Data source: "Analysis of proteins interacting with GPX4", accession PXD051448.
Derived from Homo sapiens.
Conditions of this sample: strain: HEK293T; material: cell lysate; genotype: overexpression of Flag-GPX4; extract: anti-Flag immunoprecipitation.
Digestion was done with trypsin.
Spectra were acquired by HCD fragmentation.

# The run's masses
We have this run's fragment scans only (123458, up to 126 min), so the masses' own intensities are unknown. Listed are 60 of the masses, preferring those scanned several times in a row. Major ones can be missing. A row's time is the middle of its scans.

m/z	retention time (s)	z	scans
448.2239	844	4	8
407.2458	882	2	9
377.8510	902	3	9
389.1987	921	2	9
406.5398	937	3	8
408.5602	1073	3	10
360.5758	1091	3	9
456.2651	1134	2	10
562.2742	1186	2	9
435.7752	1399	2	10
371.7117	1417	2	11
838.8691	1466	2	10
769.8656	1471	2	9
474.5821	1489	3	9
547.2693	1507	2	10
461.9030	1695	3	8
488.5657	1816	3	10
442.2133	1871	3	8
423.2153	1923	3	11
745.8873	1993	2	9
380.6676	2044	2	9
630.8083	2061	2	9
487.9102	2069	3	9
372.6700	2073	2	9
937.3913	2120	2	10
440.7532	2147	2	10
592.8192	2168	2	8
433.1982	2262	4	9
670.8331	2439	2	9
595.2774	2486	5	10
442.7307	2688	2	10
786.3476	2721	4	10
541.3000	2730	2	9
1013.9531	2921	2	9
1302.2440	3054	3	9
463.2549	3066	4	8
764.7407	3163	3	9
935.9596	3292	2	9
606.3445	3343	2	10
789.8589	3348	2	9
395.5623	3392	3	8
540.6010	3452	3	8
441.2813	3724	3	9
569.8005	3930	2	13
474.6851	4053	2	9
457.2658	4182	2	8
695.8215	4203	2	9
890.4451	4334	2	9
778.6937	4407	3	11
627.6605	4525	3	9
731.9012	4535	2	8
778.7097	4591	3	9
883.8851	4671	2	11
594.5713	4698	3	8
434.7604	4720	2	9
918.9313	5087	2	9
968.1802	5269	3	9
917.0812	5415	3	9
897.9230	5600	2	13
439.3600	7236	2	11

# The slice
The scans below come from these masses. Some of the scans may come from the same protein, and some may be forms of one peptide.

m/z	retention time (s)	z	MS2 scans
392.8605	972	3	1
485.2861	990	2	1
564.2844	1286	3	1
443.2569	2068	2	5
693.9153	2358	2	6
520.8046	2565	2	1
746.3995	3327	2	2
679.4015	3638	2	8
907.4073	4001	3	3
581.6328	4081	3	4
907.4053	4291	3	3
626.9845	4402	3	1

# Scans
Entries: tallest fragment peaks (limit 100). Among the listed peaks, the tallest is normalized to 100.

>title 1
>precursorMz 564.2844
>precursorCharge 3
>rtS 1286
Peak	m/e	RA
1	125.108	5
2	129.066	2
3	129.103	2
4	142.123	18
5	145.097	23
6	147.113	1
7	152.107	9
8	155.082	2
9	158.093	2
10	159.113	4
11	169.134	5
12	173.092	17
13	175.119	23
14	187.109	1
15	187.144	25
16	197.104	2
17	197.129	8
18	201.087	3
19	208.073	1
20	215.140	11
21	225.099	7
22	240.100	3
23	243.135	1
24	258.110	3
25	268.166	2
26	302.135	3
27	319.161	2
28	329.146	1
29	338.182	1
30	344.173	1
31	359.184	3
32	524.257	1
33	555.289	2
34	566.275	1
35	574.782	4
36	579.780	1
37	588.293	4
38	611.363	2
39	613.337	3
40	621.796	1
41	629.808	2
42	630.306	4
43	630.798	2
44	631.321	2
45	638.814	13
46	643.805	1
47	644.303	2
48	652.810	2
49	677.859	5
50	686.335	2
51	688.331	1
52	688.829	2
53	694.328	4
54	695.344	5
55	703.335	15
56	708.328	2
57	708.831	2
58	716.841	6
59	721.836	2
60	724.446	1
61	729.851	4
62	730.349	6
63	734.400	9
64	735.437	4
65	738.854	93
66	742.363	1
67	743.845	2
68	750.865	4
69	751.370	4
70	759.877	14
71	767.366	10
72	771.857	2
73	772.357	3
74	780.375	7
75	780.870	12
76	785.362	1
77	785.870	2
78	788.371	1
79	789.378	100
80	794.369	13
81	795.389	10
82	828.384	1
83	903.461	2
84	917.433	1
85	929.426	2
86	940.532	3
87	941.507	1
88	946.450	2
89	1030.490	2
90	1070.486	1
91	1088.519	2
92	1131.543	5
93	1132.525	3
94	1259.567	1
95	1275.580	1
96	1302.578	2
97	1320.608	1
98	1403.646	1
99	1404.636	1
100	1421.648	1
Hits:
#1 TAEQHSFGIC[Carbamidomethyl]KEKR, 90%
From: Putative Polycomb group protein ASXL3 (ASXL3, Q9C0F0)
Fragment matches:
ion	m/z
a2	145.097
b2-H2O	155.082
y1-NH3	158.093
b2	173.092
y1	175.119
b3	302.135
b11++	630.306
y10++	631.321
y11++	695.344
y12-H2O++	750.865
y12-NH3++	751.370
y12++	759.877
y13++	795.389
b11	1259.567

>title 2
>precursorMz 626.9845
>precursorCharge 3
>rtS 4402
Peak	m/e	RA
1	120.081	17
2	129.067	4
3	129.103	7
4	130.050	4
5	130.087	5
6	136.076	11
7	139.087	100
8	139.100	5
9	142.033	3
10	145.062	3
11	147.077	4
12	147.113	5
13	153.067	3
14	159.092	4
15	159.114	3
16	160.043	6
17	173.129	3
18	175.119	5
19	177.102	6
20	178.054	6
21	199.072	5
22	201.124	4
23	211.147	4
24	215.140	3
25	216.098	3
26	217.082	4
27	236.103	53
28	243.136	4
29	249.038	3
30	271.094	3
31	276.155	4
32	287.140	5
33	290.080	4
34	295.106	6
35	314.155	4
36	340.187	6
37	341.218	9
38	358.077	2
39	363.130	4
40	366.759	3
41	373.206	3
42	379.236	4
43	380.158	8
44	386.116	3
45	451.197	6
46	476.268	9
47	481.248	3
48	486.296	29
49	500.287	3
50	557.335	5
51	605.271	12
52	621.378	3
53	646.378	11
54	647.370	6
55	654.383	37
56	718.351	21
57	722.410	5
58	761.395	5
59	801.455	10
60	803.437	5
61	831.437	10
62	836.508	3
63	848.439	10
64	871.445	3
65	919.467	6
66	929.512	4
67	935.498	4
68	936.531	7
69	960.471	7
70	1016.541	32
Hits:
#1 [Carbamidomethyl]-RFDEILEASDGIMVAR, 45%
#2 RFD[Carbamidomethyl]EILEASDGIMVAR, 15%
#3 RFDE[Carbamidomethyl]ILEASDGIMVAR, 10%
Localization is not certain.
From: Pyruvate kinase PKM (PKM, P14618), if the peptide is right
Fragment matches for the leading candidate:
ion	m/z
imm F	120.081
y1	175.119
y4	476.268
b4	605.271
y6	646.378
b5	718.351
y7	761.395
b6	831.437
y8	848.439
y9	919.467
b7	960.471

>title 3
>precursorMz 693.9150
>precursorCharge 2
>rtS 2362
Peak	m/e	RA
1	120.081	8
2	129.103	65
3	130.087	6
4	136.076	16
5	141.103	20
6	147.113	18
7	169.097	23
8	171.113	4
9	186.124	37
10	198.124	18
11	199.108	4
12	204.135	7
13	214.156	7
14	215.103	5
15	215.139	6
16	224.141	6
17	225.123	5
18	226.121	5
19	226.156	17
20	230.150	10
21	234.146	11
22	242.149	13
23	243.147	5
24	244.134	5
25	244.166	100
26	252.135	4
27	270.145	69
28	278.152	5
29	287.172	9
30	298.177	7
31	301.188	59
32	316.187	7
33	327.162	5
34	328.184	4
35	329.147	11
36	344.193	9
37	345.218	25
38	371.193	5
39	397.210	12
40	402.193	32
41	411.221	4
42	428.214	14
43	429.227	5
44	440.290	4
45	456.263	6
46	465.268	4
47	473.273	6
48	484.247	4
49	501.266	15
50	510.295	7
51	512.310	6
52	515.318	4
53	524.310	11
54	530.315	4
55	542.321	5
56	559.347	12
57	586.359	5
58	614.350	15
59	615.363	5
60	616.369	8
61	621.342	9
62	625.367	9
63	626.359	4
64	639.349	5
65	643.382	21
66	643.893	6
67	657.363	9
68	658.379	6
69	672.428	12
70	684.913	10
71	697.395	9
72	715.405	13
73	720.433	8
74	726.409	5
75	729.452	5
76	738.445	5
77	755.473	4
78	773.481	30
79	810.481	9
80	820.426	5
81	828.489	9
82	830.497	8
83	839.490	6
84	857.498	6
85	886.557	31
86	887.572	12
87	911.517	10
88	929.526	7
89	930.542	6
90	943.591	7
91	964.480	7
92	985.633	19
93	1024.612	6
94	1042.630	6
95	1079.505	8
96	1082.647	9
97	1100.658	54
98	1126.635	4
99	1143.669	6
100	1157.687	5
Hits:
#1 TK[Carbamidomethyl]DVLTITLTPK, 60%
#2 [Carbamidomethyl]-TKDVLTITLTPK, 10%
Localization is not certain.
Fragment matches for the leading candidate:
ion	m/z
y1-H2O	129.103
y1-NH3	130.087
y1	147.113
int. TP-CO	171.113
int. TP	199.108
int. DV	215.103
int. LT	215.139
y2-H2O	226.156
y2	244.166
b2-NH3	270.145
b2	287.172
int. TIT-H2O	298.177
int. TIT	316.187
y3-NH3	328.184
y3	345.218
b3	402.193
y4-H2O	440.290
b8-H2O++	456.263
b8++	465.268
a4	473.273
b4-NH3	484.247
b4	501.266
y5-NH3	542.321
y5	559.347
a5	586.359
b5	614.350
y11++	643.382
y6	672.428
prec-H2O++	684.913
b6-H2O	697.395
b6	715.405
y7-H2O	755.473
y7	773.481
b7-H2O	810.481
b7	828.489
y8	886.557
b8-H2O	911.517
b8	929.526
y9	985.633
b9-H2O	1024.612
b9	1042.630
y10-H2O	1082.647
y10	1100.658
b10-NH3	1126.635
b10	1143.669

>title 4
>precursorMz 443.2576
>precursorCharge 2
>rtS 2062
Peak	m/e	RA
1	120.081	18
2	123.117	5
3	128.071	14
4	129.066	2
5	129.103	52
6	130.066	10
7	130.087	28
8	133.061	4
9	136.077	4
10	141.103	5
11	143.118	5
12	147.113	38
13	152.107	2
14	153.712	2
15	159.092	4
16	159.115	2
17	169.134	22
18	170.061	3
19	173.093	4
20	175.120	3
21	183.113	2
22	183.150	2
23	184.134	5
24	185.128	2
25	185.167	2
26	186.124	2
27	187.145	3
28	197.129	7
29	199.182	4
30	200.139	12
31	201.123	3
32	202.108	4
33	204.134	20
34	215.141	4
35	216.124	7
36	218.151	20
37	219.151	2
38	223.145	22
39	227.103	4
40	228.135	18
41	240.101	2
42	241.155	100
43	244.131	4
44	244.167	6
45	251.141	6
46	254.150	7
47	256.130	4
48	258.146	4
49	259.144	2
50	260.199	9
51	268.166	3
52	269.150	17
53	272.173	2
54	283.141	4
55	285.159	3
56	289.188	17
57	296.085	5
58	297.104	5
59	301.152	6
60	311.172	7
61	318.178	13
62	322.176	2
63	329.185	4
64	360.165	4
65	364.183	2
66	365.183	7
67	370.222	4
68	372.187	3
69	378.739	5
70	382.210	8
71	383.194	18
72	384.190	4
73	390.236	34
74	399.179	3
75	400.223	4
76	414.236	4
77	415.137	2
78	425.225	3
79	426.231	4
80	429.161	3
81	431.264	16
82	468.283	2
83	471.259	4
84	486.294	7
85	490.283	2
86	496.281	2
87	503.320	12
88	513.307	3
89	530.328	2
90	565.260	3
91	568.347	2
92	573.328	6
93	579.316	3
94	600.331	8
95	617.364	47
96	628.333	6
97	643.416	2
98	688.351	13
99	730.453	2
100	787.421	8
Hits:
#1 [Delta:H(2)C(2)]-ELNITAAK, 85%
From: Small ribosomal subunit protein eS7 (RPS7, P62081)
Fragment matches:
ion	m/z
a1	128.071
y1-H2O	129.103
y1-NH3	130.087
y1	147.113
int. TA	173.093
int. IT-CO	187.145
int. IT-H2O	197.129
y2-H2O	200.139
y2-NH3	201.123
int. IT	215.141
y2	218.151
int. LN	228.135
a2	241.155
int. TAA	244.131
b2-H2O	251.141
b2	269.150
y3	289.188
int. NIT-H2O	311.172
int. NIT	329.185
b3-H2O	365.183
b3	383.194
y4	390.236
int. NITA	400.223
a4	468.283
y5-NH3	486.294
b4	496.281
y5	503.320
b5-H2O	579.316
y6-NH3	600.331
y6	617.364
y7	730.453

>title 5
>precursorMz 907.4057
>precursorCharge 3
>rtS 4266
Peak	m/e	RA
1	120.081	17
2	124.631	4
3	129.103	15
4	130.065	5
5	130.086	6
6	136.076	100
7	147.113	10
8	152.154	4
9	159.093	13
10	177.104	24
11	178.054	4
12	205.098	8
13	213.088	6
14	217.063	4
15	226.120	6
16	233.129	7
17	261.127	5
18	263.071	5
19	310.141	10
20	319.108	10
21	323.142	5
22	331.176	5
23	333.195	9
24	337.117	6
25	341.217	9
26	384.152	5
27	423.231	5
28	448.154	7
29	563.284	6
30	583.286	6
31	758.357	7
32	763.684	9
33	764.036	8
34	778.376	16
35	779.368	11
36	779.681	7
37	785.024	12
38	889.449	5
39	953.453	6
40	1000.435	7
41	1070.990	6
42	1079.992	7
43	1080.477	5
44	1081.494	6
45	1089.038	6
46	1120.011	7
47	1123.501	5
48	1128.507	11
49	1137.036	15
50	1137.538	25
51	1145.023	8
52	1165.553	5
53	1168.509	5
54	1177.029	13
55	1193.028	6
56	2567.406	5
Hits:
#1 GFYPPDIYVEWQM[Oxidation]N[Deamidated]GQPQENYK, 70%
#2 GFYPPDIYVEWQ[Deamidated]M[Oxidation]NGQPQENYK, 10%
#3 GFYPPDIYVEWQM[Oxidation]NGQ[Deamidated]PQENYK, 5%
Localization is not certain.
Fragment matches for the leading candidate:
ion	m/z
imm F	120.081
y1-H2O	129.103
y1-NH3	130.086
imm Y	136.076
y1	147.113
imm W	159.093
a2	177.104
b2	205.098
int. PD	213.088
int. QP	226.120
int. YP-CO	233.129
int. YP	261.127
int. M[Oxidation]N[Deamidated]	263.071
int. PPD	310.141
int. QM[Oxidation]N[Deamidated]G	448.154
y6	778.376
y19+++	785.024
b8	953.453
y18++	1128.507
y19-NH3++	1168.509
y19++	1177.029

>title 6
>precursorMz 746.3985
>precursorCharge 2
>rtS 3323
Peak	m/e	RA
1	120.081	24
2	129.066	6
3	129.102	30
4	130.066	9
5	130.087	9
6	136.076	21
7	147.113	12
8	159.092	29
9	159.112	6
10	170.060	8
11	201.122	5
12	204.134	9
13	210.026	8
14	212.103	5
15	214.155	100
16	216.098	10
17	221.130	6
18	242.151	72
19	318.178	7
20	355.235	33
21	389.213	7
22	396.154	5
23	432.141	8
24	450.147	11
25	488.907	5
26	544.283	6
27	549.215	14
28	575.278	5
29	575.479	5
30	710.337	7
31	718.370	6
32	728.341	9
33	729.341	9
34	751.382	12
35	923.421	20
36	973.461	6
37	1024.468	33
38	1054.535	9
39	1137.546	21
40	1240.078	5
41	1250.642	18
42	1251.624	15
Hits:
#1 [Carbamidomethyl]-ALLLTGDFSQAGNK, 85%
From: Large ribosomal subunit protein mL46 (MRPL46, Q9H2W6)
Fragment matches:
ion	m/z
imm F	120.081
b1	129.066
y1-H2O	129.102
y1-NH3	130.087
y1	147.113
a2	214.155
int. SQ	216.098
b2	242.151
y3	318.178
b3	355.235
y4	389.213
y7	751.382
y9	923.421
y10	1024.468
y11	1137.546
y12	1250.642

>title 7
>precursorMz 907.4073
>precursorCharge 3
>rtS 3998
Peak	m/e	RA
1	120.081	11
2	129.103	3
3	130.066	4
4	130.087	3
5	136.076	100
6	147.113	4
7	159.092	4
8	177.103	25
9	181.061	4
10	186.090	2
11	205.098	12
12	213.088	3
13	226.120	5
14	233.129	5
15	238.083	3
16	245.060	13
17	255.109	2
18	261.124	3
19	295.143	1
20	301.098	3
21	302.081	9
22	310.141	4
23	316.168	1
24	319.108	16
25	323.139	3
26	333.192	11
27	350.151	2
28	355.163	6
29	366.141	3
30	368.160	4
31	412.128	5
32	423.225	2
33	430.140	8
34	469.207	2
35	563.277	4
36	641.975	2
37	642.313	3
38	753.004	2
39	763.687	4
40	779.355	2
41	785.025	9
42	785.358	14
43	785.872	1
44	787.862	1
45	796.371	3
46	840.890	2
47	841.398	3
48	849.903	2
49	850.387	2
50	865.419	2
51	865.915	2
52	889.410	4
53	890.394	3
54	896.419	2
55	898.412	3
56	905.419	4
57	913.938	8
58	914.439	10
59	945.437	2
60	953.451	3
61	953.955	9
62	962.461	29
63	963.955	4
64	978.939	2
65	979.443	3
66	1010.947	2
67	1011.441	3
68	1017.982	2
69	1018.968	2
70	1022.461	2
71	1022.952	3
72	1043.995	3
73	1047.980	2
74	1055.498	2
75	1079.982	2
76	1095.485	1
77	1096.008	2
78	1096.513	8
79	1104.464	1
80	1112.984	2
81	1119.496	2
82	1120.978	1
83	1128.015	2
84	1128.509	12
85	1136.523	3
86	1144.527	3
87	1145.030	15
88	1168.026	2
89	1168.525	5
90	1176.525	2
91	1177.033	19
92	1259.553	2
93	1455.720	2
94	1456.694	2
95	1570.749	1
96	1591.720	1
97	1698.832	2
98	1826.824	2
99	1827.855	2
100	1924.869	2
Hits:
#1 GFYPPDIYVEWQM[Oxidation]NGQPQ[Deamidated]ENYK, 35%
#2 GFYPPDIYVEWQM[Oxidation]NGQPQEN[Deamidated]YK, 30%
#3 GFYPPDIYVEWQM[Oxidation]N[Deamidated]GQPQENYK, 10%
Localization is not certain.
Fragment matches for the leading candidate:
ion	m/z
imm F	120.081
y1-H2O	129.103
y1-NH3	130.087
imm Y	136.076
y1	147.113
imm W	159.092
a2	177.103
int. GQ	186.090
b2	205.098
int. PD	213.088
int. QP	226.120
int. YP-CO	233.129
int. YP	261.124
int. PPD	310.141
int. M[Oxidation]NG	319.108
b3-H2O	350.151
int. QPQ[Deamidated]	355.163
b3	368.160
int. PPDI	423.225
y6	779.355
y19+++	785.025
y19+++ M+1	785.358
y7-H2O	889.410
y7-NH3	890.394
b8	953.451
y16++	1022.461
y17-CH4SO++	1047.980
y17++	1079.982
y18-H2O++	1119.496
y18++	1128.509
y19-CH4SO++	1145.030
y19-H2O++	1168.026
y19-NH3++	1168.525
y19++	1177.033

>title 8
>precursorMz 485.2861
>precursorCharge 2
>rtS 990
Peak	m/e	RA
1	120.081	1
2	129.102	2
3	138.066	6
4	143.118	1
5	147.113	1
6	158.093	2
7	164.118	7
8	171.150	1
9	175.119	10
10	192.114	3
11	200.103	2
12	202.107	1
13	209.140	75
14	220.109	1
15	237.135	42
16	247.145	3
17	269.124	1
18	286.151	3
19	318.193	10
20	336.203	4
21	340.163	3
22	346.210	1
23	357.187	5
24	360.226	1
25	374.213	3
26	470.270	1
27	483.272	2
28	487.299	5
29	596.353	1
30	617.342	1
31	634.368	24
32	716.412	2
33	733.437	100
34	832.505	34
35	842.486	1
Hits:
#1 HVVFIAQR, 99%
From: Small ribosomal subunit protein eS7 (RPS7, P62081)
Fragment matches:
ion	m/z
imm F	120.081
y1-NH3	158.093
y1	175.119
int. AQ	200.103
a2	209.140
b2	237.135
int. VF	247.145
y2-NH3	286.151
b3-H2O	318.193
b3	336.203
y3-NH3	357.187
int. VFI	360.226
y3	374.213
y4-NH3	470.270
b4	483.272
y4	487.299
b5	596.353
y5-NH3	617.342
y5	634.368
y6-NH3	716.412
y6	733.437
y7	832.505

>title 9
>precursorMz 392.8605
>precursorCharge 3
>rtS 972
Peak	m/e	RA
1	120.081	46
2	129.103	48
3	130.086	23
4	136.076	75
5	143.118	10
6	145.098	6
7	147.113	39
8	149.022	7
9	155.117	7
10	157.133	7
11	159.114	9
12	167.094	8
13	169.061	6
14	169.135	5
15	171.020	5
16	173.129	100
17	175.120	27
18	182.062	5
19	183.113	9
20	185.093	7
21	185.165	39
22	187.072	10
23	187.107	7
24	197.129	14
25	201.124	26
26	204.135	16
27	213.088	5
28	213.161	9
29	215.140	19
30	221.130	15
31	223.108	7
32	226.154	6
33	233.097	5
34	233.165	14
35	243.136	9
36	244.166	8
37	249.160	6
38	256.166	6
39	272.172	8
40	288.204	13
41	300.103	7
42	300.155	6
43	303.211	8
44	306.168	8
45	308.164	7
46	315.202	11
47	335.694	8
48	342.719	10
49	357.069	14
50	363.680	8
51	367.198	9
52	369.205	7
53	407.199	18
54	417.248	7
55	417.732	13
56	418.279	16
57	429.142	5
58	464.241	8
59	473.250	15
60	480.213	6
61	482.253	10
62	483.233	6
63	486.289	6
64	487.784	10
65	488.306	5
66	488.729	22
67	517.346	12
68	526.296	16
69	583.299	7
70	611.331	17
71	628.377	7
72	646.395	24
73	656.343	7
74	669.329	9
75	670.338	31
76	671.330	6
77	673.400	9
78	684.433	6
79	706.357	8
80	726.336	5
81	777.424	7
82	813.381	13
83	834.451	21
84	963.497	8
Hits:
#1 SLYSDH[Carbamidomethyl]ELR, 70%
From: Large ribosomal subunit protein mL46 (MRPL46, Q9H2W6), if the peptide is right
Fragment matches:
ion	m/z
imm Y	136.076
a2	173.129
y1	175.120
b2-H2O	183.113
b2	201.124
y2	288.204
y4++	306.168
y5++	363.680
y6++	407.199
y3	417.248
y7-NH3++	480.213
y7++	488.729
y4	611.331
y6	813.381

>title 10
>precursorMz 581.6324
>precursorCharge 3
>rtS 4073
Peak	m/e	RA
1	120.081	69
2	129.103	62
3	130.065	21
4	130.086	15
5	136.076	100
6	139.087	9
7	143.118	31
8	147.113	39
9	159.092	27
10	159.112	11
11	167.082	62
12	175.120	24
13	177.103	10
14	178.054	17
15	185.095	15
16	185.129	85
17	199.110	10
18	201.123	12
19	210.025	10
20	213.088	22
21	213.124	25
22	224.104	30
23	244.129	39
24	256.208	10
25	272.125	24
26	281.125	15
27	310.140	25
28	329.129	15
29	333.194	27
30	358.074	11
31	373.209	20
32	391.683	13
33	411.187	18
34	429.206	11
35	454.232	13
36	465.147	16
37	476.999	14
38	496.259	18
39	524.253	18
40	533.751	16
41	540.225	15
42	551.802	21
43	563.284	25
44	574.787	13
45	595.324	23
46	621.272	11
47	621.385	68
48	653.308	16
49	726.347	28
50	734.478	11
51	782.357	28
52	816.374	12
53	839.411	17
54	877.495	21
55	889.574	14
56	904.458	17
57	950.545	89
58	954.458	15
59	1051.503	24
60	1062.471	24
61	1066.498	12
Hits:
#1 VKGFYPPDIYTEWK, 99%
Fragment matches:
ion	m/z
imm F	120.081
y1-H2O	129.103
y1-NH3	130.086
imm Y	136.076
y1	147.113
imm W	159.092
int. PPD	310.140
y2	333.194
int. KGFY	496.259
y4	563.284
y9++	574.787
b5	595.324
y5	726.347
b8	904.458
y7	954.458
y8	1051.503

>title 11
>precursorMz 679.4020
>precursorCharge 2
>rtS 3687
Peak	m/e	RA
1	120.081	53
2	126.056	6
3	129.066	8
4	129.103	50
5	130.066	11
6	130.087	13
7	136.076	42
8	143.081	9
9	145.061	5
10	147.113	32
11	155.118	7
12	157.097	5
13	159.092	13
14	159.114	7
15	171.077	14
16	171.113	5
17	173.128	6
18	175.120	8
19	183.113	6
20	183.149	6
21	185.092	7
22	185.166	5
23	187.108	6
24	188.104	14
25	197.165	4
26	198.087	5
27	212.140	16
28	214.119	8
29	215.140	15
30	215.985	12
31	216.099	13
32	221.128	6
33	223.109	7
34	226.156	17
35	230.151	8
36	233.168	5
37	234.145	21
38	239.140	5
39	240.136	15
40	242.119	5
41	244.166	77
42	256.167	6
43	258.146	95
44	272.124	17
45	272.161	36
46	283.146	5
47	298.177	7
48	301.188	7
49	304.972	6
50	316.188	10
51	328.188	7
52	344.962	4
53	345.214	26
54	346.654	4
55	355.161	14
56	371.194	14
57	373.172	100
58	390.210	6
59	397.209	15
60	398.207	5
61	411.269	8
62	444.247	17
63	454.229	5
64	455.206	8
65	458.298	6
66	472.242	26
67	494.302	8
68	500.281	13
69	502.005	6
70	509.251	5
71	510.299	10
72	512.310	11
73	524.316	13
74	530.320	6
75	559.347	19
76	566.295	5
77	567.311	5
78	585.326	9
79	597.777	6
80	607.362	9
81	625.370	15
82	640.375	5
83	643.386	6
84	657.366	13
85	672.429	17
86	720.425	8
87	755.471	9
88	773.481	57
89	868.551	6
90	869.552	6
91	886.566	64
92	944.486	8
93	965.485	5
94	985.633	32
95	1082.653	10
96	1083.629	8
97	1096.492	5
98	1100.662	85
Hits:
#1 TK[Formyl]DVLTITLTPK, 85%
Fragment matches:
ion	m/z
y1-H2O	129.103
y1-NH3	130.087
y1	147.113
int. LT	215.140
y2-H2O	226.156
a2	230.151
b2-H2O	240.136
y2	244.166
b2	258.146
int. K[Formyl]D	272.124
int. TIT-H2O	298.177
int. TIT	316.188
y3-NH3	328.188
y3	345.214
b3-H2O	355.161
int. K[Formyl]DV	371.194
b3	373.172
a4	444.247
b4-H2O	454.229
y4	458.298
b4	472.242
y5	559.347
b5-H2O	567.311
b5	585.326
y6	672.429
y7-H2O	755.471
y7	773.481
y8-H2O	868.551
y8	886.566
y9	985.633
y10-H2O	1082.653
y10-NH3	1083.629
y10	1100.662

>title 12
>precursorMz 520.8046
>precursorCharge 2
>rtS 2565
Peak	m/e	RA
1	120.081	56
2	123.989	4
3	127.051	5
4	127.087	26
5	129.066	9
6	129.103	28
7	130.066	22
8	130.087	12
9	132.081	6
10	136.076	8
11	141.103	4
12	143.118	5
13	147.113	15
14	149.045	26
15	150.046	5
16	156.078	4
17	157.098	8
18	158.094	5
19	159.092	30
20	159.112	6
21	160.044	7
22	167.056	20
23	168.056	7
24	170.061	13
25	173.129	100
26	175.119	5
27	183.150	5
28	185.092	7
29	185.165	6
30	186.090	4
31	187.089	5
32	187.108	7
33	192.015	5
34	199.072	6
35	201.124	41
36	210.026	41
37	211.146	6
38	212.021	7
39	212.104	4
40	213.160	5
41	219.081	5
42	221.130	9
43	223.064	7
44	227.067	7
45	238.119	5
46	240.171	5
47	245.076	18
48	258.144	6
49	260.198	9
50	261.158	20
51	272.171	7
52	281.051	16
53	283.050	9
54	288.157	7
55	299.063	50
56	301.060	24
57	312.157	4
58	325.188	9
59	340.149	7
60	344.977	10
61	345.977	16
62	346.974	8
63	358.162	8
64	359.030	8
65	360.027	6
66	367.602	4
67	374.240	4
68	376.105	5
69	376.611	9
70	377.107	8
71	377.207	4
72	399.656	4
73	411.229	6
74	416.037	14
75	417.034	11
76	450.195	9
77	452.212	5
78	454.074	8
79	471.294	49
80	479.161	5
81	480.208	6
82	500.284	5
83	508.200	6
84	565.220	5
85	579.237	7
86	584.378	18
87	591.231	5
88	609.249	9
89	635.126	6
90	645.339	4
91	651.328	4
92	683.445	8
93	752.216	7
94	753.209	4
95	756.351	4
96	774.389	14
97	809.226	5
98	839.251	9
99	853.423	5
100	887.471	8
Hits:
#1 EDIVIPLNK, 90%
From: Isoform 2 of Uncharacterized protein C9orf85 (C9orf85, Q96MD7-1)
Fragment matches:
ion	m/z
y1-H2O	129.103
y1-NH3	130.087
y1	147.113
b2-H2O	227.067
b2	245.076
y2	261.158
b3-H2O	340.149
b3	358.162
y3	374.240
y4	471.294
y5	584.378
y6	683.445

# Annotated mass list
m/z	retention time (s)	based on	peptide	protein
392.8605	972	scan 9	SLYSDH[Carbamidomethyl]ELR (uncertain)	MRPL46, if the peptide is right
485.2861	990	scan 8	HVVFIAQR	RPS7
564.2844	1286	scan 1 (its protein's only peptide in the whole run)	TAEQHSFGIC[Carbamidomethyl]KEKR	ASXL3 (rests on one peptide)
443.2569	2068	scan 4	[Delta:H(2)C(2)]-ELNITAAK	RPS7
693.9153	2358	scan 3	TK[Carbamidomethyl]DVLTITLTPK (uncertain)	-
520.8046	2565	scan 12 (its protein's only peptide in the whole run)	EDIVIPLNK	C9orf85 (rests on one peptide)
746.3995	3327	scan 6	[Carbamidomethyl]-ALLLTGDFSQAGNK	MRPL46
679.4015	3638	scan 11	TK[Formyl]DVLTITLTPK	-
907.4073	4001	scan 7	GFYPPDIYVEWQM[Oxidation]NGQPQ[Deamidated]ENYK (only a guess)	-
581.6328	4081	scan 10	VKGFYPPDIYTEWK	-
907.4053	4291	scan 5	GFYPPDIYVEWQM[Oxidation]N[Deamidated]GQPQENYK (site uncertain)	-
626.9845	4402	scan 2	[Carbamidomethyl]-RFDEILEASDGIMVAR (only a guess)	PKM, if the peptide is right

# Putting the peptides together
- Scans 4 and 8: 2 peptides of Small ribosomal subunit protein eS7 (RPS7, P62081). These scans cover residues 42-49 and 91-98 of its 194 residues.